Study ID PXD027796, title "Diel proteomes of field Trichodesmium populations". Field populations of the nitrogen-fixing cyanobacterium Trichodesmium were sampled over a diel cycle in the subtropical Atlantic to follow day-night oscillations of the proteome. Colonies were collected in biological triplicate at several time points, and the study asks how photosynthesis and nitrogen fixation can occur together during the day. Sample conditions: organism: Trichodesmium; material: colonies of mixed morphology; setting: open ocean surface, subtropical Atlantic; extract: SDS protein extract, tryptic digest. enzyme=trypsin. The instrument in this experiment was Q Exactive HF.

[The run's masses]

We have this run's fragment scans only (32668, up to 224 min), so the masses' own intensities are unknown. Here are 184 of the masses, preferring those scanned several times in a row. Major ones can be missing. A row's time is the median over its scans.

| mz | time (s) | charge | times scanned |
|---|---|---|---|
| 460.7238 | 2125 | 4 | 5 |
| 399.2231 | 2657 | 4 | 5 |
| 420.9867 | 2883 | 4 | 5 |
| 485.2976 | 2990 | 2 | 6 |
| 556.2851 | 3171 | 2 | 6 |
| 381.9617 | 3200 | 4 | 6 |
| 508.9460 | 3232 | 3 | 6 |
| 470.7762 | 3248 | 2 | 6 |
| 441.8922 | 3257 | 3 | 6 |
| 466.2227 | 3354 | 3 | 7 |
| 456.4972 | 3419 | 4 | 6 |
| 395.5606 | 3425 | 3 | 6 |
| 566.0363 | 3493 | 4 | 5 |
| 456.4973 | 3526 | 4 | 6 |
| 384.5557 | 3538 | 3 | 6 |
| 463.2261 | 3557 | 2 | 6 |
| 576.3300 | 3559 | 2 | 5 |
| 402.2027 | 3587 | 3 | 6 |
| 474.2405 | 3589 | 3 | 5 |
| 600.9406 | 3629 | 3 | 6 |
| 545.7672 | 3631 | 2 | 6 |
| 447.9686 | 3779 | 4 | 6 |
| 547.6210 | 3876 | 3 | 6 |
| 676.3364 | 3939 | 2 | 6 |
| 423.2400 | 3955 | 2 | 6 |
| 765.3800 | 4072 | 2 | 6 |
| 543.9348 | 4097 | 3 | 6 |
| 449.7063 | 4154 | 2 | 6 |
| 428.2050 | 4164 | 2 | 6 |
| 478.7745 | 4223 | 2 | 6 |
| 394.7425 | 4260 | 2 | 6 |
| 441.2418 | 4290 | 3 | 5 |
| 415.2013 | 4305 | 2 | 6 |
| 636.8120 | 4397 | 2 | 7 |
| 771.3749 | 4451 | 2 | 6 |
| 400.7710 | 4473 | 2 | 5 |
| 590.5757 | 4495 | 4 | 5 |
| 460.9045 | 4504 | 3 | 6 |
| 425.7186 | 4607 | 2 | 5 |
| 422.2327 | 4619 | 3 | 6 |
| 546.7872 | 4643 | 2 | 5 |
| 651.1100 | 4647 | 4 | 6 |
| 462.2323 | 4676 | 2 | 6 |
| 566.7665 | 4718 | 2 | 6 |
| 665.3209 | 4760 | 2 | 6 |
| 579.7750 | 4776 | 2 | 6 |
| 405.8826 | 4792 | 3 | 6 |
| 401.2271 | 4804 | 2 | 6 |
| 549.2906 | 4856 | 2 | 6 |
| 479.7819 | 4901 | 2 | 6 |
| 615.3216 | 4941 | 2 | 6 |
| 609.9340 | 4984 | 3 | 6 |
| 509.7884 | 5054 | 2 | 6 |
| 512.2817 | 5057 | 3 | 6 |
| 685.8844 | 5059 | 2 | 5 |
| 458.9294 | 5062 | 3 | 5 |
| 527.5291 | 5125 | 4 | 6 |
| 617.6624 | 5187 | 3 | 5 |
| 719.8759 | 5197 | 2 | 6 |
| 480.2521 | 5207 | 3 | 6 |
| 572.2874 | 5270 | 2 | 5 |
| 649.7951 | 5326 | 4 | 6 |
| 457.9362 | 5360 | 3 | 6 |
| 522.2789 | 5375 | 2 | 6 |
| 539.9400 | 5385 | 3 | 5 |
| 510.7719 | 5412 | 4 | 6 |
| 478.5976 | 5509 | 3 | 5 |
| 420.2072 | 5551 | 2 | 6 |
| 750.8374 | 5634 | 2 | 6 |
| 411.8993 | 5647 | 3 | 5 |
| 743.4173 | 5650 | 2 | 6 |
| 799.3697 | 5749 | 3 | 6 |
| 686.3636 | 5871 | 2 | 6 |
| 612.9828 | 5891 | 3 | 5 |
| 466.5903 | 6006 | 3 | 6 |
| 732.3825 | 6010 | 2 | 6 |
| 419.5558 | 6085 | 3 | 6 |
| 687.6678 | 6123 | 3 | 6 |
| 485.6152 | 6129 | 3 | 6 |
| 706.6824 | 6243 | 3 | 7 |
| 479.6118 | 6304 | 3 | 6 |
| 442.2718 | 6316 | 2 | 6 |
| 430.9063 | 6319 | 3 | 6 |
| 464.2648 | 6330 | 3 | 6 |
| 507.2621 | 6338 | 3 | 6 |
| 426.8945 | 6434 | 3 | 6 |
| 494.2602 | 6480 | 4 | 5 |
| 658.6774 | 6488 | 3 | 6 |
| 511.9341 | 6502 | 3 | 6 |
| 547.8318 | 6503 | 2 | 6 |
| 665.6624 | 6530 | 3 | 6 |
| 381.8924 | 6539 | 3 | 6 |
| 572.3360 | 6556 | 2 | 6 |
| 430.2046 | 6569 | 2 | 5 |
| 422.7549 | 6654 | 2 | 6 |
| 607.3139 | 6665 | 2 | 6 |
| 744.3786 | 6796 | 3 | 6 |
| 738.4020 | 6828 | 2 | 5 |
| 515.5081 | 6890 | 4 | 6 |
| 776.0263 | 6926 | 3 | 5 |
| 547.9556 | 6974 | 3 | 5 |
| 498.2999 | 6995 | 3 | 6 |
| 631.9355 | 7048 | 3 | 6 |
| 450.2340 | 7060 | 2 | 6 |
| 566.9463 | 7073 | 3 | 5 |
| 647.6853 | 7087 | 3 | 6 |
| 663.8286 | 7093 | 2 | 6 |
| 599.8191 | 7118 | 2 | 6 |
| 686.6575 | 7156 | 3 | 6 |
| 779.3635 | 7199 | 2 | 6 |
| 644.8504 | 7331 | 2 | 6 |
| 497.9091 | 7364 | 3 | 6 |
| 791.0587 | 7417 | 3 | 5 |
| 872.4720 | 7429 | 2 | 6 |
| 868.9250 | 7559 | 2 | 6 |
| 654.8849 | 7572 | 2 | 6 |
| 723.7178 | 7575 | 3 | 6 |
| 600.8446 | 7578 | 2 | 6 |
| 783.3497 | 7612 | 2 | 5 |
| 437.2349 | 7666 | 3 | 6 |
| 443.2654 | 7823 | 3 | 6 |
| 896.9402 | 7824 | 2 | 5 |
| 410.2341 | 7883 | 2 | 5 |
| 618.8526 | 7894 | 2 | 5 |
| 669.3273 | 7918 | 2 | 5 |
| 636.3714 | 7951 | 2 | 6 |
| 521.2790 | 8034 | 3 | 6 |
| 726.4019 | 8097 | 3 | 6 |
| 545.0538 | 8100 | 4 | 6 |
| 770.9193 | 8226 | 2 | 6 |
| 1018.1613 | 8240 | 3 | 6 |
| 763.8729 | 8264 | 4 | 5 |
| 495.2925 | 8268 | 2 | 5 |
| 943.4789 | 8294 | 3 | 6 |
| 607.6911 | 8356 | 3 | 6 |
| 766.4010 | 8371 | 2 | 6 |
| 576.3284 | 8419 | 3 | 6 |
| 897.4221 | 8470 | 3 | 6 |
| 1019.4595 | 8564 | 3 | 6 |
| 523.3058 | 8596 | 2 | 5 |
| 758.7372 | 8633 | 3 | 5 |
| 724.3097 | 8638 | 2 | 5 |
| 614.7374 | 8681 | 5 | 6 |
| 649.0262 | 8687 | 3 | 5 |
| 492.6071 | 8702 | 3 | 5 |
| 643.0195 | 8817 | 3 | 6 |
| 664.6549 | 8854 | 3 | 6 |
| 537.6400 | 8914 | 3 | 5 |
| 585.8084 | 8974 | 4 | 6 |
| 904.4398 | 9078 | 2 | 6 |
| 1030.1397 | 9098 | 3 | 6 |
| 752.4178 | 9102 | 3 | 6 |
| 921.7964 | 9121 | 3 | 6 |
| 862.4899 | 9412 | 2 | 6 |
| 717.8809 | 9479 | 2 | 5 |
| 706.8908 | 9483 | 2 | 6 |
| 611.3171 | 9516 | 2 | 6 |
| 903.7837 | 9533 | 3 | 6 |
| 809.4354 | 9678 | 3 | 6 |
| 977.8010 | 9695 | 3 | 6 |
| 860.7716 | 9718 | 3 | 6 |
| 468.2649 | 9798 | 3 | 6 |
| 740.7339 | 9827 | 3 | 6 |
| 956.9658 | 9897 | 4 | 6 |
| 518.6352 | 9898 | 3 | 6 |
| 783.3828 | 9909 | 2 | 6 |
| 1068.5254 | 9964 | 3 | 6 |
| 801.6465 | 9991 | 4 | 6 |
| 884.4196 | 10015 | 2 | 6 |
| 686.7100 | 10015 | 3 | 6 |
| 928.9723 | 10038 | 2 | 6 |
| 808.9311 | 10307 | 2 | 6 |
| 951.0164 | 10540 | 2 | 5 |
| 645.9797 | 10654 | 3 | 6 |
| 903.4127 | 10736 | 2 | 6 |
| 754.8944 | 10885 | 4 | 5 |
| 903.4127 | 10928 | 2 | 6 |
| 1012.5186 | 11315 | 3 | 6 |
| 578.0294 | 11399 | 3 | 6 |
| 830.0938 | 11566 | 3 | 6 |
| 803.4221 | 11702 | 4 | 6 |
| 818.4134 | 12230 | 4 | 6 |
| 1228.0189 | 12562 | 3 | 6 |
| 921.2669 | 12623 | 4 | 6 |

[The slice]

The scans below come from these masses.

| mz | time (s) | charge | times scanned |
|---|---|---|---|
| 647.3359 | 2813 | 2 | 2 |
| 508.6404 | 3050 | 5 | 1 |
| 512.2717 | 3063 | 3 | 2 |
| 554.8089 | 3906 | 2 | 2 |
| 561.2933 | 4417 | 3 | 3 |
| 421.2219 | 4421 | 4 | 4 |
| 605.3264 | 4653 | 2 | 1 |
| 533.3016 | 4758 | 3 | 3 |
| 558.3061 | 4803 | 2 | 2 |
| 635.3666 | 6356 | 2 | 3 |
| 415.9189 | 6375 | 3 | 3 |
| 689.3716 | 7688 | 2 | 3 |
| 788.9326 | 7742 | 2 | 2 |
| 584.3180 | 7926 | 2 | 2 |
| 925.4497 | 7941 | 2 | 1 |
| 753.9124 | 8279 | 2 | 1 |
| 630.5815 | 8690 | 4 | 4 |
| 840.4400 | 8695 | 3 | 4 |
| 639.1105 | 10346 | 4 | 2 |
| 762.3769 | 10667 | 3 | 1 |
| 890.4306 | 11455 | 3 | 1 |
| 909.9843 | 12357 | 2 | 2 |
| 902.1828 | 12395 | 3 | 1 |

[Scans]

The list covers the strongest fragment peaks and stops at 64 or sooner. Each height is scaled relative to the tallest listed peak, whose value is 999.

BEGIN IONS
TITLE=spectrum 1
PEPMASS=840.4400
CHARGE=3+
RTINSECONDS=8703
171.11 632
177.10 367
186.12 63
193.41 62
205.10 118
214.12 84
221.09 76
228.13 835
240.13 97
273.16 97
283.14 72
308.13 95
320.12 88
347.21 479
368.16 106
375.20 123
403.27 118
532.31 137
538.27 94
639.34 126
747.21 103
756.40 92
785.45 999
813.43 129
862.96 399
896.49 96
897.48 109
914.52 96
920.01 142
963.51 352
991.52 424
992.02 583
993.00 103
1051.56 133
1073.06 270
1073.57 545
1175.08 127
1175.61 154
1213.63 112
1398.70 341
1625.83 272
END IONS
Ranking: {"AVGFYGSLVNINAYHQPGVEAGKK": 0.99}
Fragment annotation:
m/z 785.45: y8
m/z 228.13: b3
m/z 171.11: b2
m/z 992.02: y19 2+ isotope
m/z 1073.57: y20 2+ isotope
m/z 347.21: a4
m/z 991.52: y19 2+
m/z 862.96: y16 2+
m/z 177.10: int GF-CO
m/z 1398.70: y13
m/z 1625.83: y15
m/z 1073.06: y20 2+
m/z 532.31: y5
m/z 813.43: y15 2+
m/z 375.20: b4
m/z 205.10: int GF
m/z 403.27: y4
m/z 1213.63: y11
m/z 368.16: int GFY
m/z 896.49: y9-NH3
m/z 308.13: int YGS
m/z 538.27: b5
m/z 756.40: y14 2+
m/z 214.12: int VN
m/z 221.09: int YG
m/z 186.12: int GK

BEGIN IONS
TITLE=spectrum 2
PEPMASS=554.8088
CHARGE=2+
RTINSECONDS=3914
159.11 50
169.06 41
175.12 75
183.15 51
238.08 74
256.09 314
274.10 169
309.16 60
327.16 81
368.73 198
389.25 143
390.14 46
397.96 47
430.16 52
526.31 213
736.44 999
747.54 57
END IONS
Ranking: {"EGSVPLHTLR": 0.99}
Fragment annotation:
m/z 736.44: y6
m/z 256.09: b3-H2O
m/z 526.31: y4
m/z 368.73: y6 2+
m/z 274.10: b3
m/z 389.25: y3
m/z 175.12: y1
m/z 169.06: b2-H2O

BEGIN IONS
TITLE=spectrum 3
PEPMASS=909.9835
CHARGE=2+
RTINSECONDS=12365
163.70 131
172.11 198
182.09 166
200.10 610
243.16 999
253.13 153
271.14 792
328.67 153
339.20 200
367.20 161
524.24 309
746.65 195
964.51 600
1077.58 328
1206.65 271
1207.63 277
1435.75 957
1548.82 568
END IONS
Ranking: {"QAAITQEILEVVGGANAL and a sodium ion in place of a proton (+21.982 Da), position not fixed by the fragments": 0.40}
Fragment annotation:
m/z 1435.75: y14
m/z 271.14: b3
m/z 200.10: b2
m/z 964.51: y10
m/z 1548.82: y15
m/z 1077.58: y11
m/z 172.11: a2
m/z 182.09: b2-H2O
m/z 367.20: b4-NH3
m/z 253.13: b3-H2O

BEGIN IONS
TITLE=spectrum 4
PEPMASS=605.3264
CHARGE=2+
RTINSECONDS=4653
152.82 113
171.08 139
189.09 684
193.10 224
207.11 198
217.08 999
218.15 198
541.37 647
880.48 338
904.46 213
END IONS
Ranking: {"SELDSHPLLAK": 0.90}
Fragment annotation:
m/z 217.08: b2
m/z 189.09: a2
m/z 541.37: y5
m/z 880.48: y8
m/z 218.15: y2

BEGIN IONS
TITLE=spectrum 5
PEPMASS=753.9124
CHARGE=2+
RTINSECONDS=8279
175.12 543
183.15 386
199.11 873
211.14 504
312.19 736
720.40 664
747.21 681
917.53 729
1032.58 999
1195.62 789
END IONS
Ranking: {"TPLYDLSTELKAR": 0.90}
Fragment annotation:
m/z 1032.58: y9
m/z 199.11: b2
m/z 1195.62: y10
m/z 312.19: b3
m/z 917.53: y8
m/z 175.12: y1
m/z 211.14: int PL
m/z 183.15: int PL-CO

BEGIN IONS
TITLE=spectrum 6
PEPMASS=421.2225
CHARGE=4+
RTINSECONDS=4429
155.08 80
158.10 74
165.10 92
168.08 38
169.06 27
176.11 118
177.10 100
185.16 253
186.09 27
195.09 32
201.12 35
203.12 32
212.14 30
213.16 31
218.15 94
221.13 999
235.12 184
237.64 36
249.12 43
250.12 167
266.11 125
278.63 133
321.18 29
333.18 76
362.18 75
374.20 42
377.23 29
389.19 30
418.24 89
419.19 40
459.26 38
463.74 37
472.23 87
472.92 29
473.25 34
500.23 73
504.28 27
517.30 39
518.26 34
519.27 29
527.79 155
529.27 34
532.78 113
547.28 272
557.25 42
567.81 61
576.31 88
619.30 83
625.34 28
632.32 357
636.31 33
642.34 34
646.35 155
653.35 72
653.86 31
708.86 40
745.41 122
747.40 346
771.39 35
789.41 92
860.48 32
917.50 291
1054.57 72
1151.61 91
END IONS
Ranking: {"TFQGPPHGITVERDK": 0.99}
Fragment annotation:
m/z 221.13: a2
m/z 747.40: y6
m/z 917.50: y8
m/z 547.28: y4
m/z 235.12: int PH
m/z 646.35: y5
m/z 527.79: y9 2+
m/z 1151.61: y10
m/z 418.24: y3
m/z 576.31: y10 2+
m/z 155.08: int GP
m/z 653.35: y12 2+
m/z 1054.57: y9
m/z 249.12: b2
m/z 374.20: y6 2+
m/z 708.86: y13-NH3 2+
m/z 459.26: y8 2+
m/z 201.12: int TV
m/z 529.27: y4-H2O
m/z 860.48: y7
m/z 195.09: int HG
m/z 389.19: int GPPH
m/z 519.27: y9-NH3 2+

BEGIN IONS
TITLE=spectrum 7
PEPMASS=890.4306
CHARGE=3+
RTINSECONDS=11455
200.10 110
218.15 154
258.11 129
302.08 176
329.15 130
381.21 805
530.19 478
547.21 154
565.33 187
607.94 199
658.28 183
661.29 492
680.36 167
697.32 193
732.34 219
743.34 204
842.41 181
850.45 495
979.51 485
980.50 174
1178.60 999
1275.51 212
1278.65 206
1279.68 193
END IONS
Ranking: {"M(ox)EAAE(-h2o)KLASNYDAVAQEAVDAIYAK": 0.20, "M(ox)E(-h2o)AAEKLASNYDAVAQEAVDAIYAK": 0.20}
Localization is not certain.
Fragment annotation, assuming the first:
m/z 1178.60: y11
m/z 381.21: y3
m/z 850.45: y8
m/z 661.29: b12 2+
m/z 979.51: y9
m/z 530.19: b5
m/z 565.33: y5
m/z 658.28: b6
m/z 842.41: b8
m/z 680.36: y6
m/z 218.15: y2
m/z 329.15: int AQE
m/z 258.11: int QE
m/z 200.10: int AQ

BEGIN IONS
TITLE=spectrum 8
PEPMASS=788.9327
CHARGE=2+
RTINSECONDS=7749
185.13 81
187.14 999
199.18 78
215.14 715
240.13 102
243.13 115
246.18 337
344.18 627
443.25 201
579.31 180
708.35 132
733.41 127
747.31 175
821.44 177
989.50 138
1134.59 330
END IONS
Ranking: {"TIEVGQKLQ(deam)GFEVK": 0.98}
Fragment annotation:
m/z 187.14: a2
m/z 215.14: b2
m/z 344.18: b3
m/z 246.18: y2
m/z 443.25: b4
m/z 579.31: y5
m/z 821.44: y7
m/z 708.35: y6
m/z 243.13: int IE

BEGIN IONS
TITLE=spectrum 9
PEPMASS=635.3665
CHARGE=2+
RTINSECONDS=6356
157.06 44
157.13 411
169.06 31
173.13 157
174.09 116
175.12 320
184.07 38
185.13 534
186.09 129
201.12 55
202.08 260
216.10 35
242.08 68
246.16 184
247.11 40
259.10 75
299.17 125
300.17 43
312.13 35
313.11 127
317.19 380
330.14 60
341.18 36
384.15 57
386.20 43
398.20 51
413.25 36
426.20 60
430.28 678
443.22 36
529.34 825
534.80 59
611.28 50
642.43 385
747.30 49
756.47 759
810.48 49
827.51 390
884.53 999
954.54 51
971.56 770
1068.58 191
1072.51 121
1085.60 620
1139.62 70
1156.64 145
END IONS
Ranking: {"LANSGANLVLVAQ": 0.90}
Fragment annotation:
m/z 884.53: y9
m/z 529.34: y5
m/z 971.56: y10
m/z 756.47: y7
m/z 430.28: y4
m/z 1085.60: y11
m/z 185.13: b2
m/z 157.13: a2
m/z 827.51: y8
m/z 642.43: y6
m/z 202.08: int NS
m/z 1068.58: y11-NH3
m/z 1156.64: y12
m/z 186.09: int AN
m/z 299.17: b3
m/z 174.09: int NS-CO
m/z 1139.62: y12-NH3
m/z 426.20: b5-NH3
m/z 954.54: y10-NH3
m/z 611.28: b7-NH3
m/z 810.48: y8-NH3
m/z 386.20: b4
m/z 184.07: int NS-H2O
m/z 443.22: b5
m/z 413.25: y4-NH3
m/z 216.10: int SGA

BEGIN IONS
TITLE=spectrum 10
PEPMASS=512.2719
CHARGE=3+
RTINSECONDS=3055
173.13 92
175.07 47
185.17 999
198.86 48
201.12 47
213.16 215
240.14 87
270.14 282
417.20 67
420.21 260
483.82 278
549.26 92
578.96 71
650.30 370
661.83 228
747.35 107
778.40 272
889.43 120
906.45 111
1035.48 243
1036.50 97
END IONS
Ranking: {"VISSIEQKTEGSEK": 0.99}
Fragment annotation:
m/z 185.17: a2
m/z 650.30: y6
m/z 778.40: y7
m/z 420.21: y4
m/z 1035.48: y9
m/z 661.83: y12 2+
m/z 213.16: b2
m/z 889.43: y8-NH3
m/z 906.45: y8
m/z 173.13: int IS-CO
m/z 549.26: y5
m/z 417.20: int SSIE
m/z 201.12: int IS
m/z 175.07: int SS

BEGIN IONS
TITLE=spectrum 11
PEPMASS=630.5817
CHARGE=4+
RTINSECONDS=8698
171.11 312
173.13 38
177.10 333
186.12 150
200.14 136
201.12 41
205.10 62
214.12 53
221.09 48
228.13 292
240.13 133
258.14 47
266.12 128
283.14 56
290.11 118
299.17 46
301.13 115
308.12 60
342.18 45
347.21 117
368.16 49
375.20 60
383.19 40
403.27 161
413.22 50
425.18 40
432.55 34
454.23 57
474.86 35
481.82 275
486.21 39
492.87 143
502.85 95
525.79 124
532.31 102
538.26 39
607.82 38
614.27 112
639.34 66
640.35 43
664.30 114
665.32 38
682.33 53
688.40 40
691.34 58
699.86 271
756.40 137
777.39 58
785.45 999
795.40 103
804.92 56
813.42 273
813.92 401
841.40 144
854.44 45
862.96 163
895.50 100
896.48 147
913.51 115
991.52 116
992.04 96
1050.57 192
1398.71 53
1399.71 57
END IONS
Same neutral mass as scan 1, at another charge and at about the same time. The peaks in common include scan 1's y4, y5, y8, y13, y14 2+, y15 2+, y16 2+ and y19 2+.
Ranking: {"AVGFYGSLVNINAYHQPGVEAGKK": 0.99}
Fragment annotation:
m/z 785.45: y8
m/z 813.92: y15 2+ isotope
m/z 177.10: int GF-CO
m/z 171.11: b2
m/z 228.13: b3
m/z 813.42: y15 2+
m/z 699.86: y13 2+
m/z 1050.57: y10
m/z 862.96: y16 2+
m/z 403.27: y4
m/z 186.12: int GK
m/z 896.48: y9-NH3
m/z 756.40: y14 2+
m/z 200.14: a3
m/z 266.12: int HQ
m/z 525.79: y10 2+
m/z 290.11: int YGS-H2O
m/z 347.21: a4
m/z 991.52: y19 2+
m/z 301.13: int YH
m/z 913.51: y9
m/z 664.30: b7-H2O
m/z 795.40: b8
m/z 532.31: y5
m/z 895.50: y9-H2O
m/z 205.10: int GF
m/z 375.20: b4
m/z 308.12: int YGS
m/z 691.34: y13-NH3 2+
m/z 777.39: b8-H2O
m/z 1399.71: y13 isotope
m/z 804.92: y15-NH3 2+
m/z 214.12: int VN
m/z 1398.71: y13
m/z 413.22: int NINA
m/z 368.16: int GFY
m/z 221.09: int YG
m/z 258.14: y5-NH3 2+
m/z 299.17: int INA
m/z 854.44: y16-NH3 2+
m/z 342.18: int NIN
m/z 201.12: int SL
m/z 383.19: int PGVE
m/z 688.40: y7
m/z 425.18: int GFYG
m/z 538.26: b5
m/z 173.13: int SL-CO

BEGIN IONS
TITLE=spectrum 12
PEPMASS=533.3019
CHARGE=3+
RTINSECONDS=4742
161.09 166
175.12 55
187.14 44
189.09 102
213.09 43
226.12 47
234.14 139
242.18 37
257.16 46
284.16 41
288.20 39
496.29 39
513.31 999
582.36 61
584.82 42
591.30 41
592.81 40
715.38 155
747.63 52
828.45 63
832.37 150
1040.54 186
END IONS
Ranking: {"STLKKPDLSDPQLR": 0.99}
Fragment annotation:
m/z 513.31: y4
m/z 1040.54: y9
m/z 161.09: a2
m/z 715.38: y6
m/z 189.09: b2
m/z 828.45: y7
m/z 175.12: y1
m/z 226.12: int PQ
m/z 257.16: y4 2+
m/z 213.09: int PD
m/z 584.82: y10 2+
m/z 284.16: b3-H2O
m/z 496.29: y4-NH3
m/z 288.20: y2
m/z 242.18: int LK

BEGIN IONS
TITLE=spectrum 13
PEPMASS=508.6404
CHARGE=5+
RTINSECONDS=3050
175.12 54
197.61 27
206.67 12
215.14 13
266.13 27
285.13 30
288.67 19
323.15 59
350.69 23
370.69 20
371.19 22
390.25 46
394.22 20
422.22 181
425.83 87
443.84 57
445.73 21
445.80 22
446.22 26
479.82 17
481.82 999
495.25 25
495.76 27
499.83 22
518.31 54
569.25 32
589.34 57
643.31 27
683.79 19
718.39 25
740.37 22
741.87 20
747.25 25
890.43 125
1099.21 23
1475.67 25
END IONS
Ranking: {"HQGVM(ox)VGM(ox)GQKDSYVGDEAQSKR": 0.99}
Fragment annotation:
m/z 422.22: b4
m/z 890.43: y8
m/z 323.15: b3
m/z 589.34: y5
m/z 518.31: y4
m/z 175.12: y1
m/z 390.25: y3
m/z 569.25: b5
m/z 285.13: b5 2+
m/z 495.76: y9 2+ isotope
m/z 266.13: b2
m/z 718.39: y6
m/z 495.25: y9 2+
m/z 350.69: y6-H2O 2+
m/z 445.73: y8 2+
m/z 741.87: y13 2+
m/z 394.22: a4

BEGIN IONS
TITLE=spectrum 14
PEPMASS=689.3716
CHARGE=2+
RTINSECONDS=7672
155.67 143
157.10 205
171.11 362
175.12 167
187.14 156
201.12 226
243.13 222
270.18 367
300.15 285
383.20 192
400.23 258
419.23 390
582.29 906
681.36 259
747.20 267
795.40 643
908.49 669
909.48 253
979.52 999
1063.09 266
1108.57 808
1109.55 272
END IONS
Ranking: {"VGIEALNVYGGSAK": 0.99}
Fragment annotation:
m/z 979.52: y10
m/z 582.29: y6
m/z 1108.57: y11
m/z 908.49: y9
m/z 795.40: y8
m/z 419.23: y5
m/z 270.18: b3
m/z 171.11: int GI
m/z 300.15: int GIE
m/z 681.36: y7
m/z 201.12: y2-NH3
m/z 243.13: int IE
m/z 157.10: b2

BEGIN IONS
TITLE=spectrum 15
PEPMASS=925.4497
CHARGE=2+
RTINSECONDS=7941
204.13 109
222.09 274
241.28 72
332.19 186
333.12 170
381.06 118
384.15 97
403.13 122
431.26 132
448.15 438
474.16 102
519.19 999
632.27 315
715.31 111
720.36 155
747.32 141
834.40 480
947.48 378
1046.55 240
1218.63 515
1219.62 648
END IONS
Ranking: {"(cam)-M(ox)QDAITAVINSSDVQGK": 0.75}
Fragment annotation:
m/z 519.19: b4
m/z 1218.63: y12
m/z 834.40: y8
m/z 448.15: b3
m/z 947.48: y9
m/z 632.27: b5
m/z 1046.55: y10
m/z 332.19: y3
m/z 333.12: b2
m/z 720.36: y7
m/z 431.26: y4
m/z 715.31: b6-H2O
m/z 204.13: y2
m/z 384.15: b3-CH4SO

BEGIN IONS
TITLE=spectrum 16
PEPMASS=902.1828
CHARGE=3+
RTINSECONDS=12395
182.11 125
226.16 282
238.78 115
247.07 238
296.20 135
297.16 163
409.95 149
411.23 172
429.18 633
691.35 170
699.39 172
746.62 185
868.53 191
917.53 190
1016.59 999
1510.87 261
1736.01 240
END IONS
Ranking: {"MDLSLIPAQPKPGLINVLIEITGGSK": 0.60}
Fragment annotation:
m/z 1016.59: y10
m/z 429.18: b4-H2O
m/z 226.16: int PK
m/z 1510.87: y15
m/z 1736.01: y17
m/z 247.07: b2
m/z 868.53: y17 2+
m/z 917.53: y9
m/z 691.35: y7

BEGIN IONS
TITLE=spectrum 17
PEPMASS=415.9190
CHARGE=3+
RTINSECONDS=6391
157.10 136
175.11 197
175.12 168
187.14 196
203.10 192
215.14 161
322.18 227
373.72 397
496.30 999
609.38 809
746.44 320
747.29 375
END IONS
Ranking: {"TTLALHLAHLR": 0.99}
Fragment annotation:
m/z 496.30: y4
m/z 609.38: y5
m/z 373.72: y6 2+
m/z 746.44: y6
m/z 322.18: int ALH
m/z 175.11: a2
m/z 187.14: int TL-CO
m/z 203.10: b2
m/z 175.12: y1
m/z 215.14: int TL

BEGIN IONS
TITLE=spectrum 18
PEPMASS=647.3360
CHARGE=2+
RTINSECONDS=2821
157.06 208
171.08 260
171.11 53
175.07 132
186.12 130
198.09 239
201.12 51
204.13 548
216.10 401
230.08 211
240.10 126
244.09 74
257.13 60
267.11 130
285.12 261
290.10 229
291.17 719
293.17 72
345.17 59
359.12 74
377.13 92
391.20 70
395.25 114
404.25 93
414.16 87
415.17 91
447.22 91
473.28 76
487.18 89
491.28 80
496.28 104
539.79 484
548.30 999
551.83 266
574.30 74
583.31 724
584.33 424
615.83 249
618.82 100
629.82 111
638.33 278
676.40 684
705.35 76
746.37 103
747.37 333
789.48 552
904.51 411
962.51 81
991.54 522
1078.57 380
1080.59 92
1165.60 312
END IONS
Ranking: {"GASSSDLKGSLSGK": 0.99}
Fragment annotation:
m/z 548.30: y6
m/z 583.31: y12 2+
m/z 291.17: y3
m/z 676.40: y7
m/z 789.48: y8
m/z 204.13: y2
m/z 991.54: y10
m/z 539.79: y11 2+
m/z 904.51: y9
m/z 216.10: b3
m/z 1078.57: y11
m/z 1165.60: y12
m/z 638.33: prec-H2O 2+
m/z 285.12: b4-H2O
m/z 198.09: b3-H2O
m/z 290.10: int SSD
m/z 157.06: int SS-H2O
m/z 175.07: int SS
m/z 186.12: y2-H2O
m/z 395.25: y8 2+
m/z 496.28: y10 2+
m/z 746.37: b8
m/z 618.82: y13 2+
m/z 404.25: y4
m/z 377.13: int SSSD
m/z 487.18: b6-H2O
m/z 491.28: y5
m/z 473.28: y5-H2O
m/z 574.30: y12-H2O 2+
m/z 345.17: int GSLS
m/z 201.12: int SL

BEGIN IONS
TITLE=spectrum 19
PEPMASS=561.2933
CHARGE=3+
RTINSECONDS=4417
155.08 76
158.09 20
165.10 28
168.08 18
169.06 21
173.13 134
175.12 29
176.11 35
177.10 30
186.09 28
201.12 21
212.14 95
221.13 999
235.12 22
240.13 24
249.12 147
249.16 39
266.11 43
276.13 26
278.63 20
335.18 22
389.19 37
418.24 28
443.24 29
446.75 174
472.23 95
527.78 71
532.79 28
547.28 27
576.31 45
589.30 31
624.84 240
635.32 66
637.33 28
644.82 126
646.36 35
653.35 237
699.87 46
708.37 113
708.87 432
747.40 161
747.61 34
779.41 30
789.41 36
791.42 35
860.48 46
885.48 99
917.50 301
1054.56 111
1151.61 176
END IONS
The same neutral mass as scan 6, at another charge and at about the same time. Recurring here: that scan's y6, y7, y8, y9, y9 2+, y10, y10 2+ and y12 2+.
Ranking: {"TFQGPPHGITVERDK": 0.99}
Fragment annotation:
m/z 221.13: a2
m/z 708.87: y13-NH3 2+
m/z 917.50: y8
m/z 624.84: y11 2+
m/z 653.35: y12 2+
m/z 1151.61: y10
m/z 747.40: y6
m/z 249.12: b2
m/z 173.13: int TV-CO
m/z 708.37: y13-H2O 2+
m/z 1054.56: y9
m/z 155.08: int GP
m/z 527.78: y9 2+
m/z 860.48: y7
m/z 576.31: y10 2+
m/z 389.19: int GPPH
m/z 646.36: y5
m/z 418.24: y3
m/z 186.09: int QG
m/z 547.28: y4
m/z 276.13: int FQ
m/z 235.12: int PH
m/z 201.12: int TV
m/z 158.09: int QG-CO

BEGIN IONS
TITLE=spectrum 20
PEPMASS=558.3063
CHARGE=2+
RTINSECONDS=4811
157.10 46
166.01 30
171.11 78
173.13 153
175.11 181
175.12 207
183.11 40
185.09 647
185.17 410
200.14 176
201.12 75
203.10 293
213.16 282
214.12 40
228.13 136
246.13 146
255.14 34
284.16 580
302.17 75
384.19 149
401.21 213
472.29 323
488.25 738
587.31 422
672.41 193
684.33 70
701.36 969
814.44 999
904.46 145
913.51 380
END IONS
Ranking: unidentified

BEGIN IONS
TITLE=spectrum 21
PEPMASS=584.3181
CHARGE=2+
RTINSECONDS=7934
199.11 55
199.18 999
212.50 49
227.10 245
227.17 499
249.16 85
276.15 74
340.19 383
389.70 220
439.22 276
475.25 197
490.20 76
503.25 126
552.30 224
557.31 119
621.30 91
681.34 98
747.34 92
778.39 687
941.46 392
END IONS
Ranking: {"LLYPELYEK": 0.99}
Fragment annotation:
m/z 199.18: a2
m/z 778.39: y6
m/z 227.17: b2
m/z 941.46: y7
m/z 340.19: int PEL
m/z 439.22: y3
m/z 227.10: int PE
m/z 552.30: y4
m/z 389.70: y6 2+
m/z 503.25: int LYPE
m/z 681.34: y5
m/z 276.15: y2
m/z 199.11: int PE-CO

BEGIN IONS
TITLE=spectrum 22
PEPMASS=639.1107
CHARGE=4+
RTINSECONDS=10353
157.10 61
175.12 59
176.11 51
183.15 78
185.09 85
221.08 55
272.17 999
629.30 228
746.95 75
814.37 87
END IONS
Ranking: {"SPLFFVDKIQKPLLIGQGANDPR": 0.60}
Fragment annotation:
m/z 272.17: y2
m/z 629.30: y6
m/z 814.37: y8
m/z 185.09: b2
m/z 157.10: a2
m/z 175.12: y1

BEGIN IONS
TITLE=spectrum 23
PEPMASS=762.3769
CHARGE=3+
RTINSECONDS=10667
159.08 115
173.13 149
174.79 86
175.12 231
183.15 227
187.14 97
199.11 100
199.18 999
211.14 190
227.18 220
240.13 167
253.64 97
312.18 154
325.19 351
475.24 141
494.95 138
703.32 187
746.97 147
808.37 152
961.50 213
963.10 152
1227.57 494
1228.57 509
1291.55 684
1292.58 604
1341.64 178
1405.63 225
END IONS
Ranking: {"LLGTVGEPINPEAWM(ox)WYHR": 0.90}
Fragment annotation:
m/z 199.18: a2
m/z 1291.55: y9
m/z 1228.57: y9-CH4SO isotope
m/z 1227.57: y9-CH4SO
m/z 325.19: int PIN
m/z 175.12: y1
m/z 183.15: int PI-CO
m/z 1405.63: y10
m/z 227.18: b2
m/z 211.14: int PI
m/z 703.32: y10 2+
m/z 312.18: y2
m/z 808.37: y5
m/z 475.24: y3
m/z 159.08: int GT

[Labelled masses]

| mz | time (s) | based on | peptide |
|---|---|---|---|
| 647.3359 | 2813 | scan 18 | GASSSDLKGSLSGK |
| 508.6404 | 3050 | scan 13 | HQGVM(ox)VGM(ox)GQKDSYVGDEAQSKR |
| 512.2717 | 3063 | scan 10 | VISSIEQKTEGSEK |
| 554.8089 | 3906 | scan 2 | EGSVPLHTLR |
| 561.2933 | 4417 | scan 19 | TFQGPPHGITVERDK |
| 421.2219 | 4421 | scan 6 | TFQGPPHGITVERDK |
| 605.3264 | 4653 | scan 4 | SELDSHPLLAK |
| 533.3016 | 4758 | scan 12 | STLKKPDLSDPQLR |
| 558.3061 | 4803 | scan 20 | not assigned |
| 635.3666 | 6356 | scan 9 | LANSGANLVLVAQ |
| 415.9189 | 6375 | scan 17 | TTLALHLAHLR |
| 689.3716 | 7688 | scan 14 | VGIEALNVYGGSAK |
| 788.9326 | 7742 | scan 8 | TIEVGQKLQ(deam)GFEVK |
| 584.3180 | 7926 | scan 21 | LLYPELYEK |
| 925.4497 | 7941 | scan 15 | (cam)-M(ox)QDAITAVINSSDVQGK (uncertain) |
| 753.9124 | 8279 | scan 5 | TPLYDLSTELKAR |
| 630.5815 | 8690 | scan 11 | AVGFYGSLVNINAYHQPGVEAGKK |
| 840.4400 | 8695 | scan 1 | AVGFYGSLVNINAYHQPGVEAGKK |
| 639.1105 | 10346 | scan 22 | SPLFFVDKIQKPLLIGQGANDPR (uncertain) |
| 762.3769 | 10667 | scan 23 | LLGTVGEPINPEAWM(ox)WYHR |
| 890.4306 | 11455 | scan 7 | M(ox)EAAE(-h2o)KLASNYDAVAQEAVDAIYAK (only a guess) |
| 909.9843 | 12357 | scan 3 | QAAITQEILEVVGGANAL, carrying a sodium ion in place of a proton (+21.982 Da) at an undetermined site (only a guess) |
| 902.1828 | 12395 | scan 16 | MDLSLIPAQPKPGLINVLIEITGGSK (uncertain) |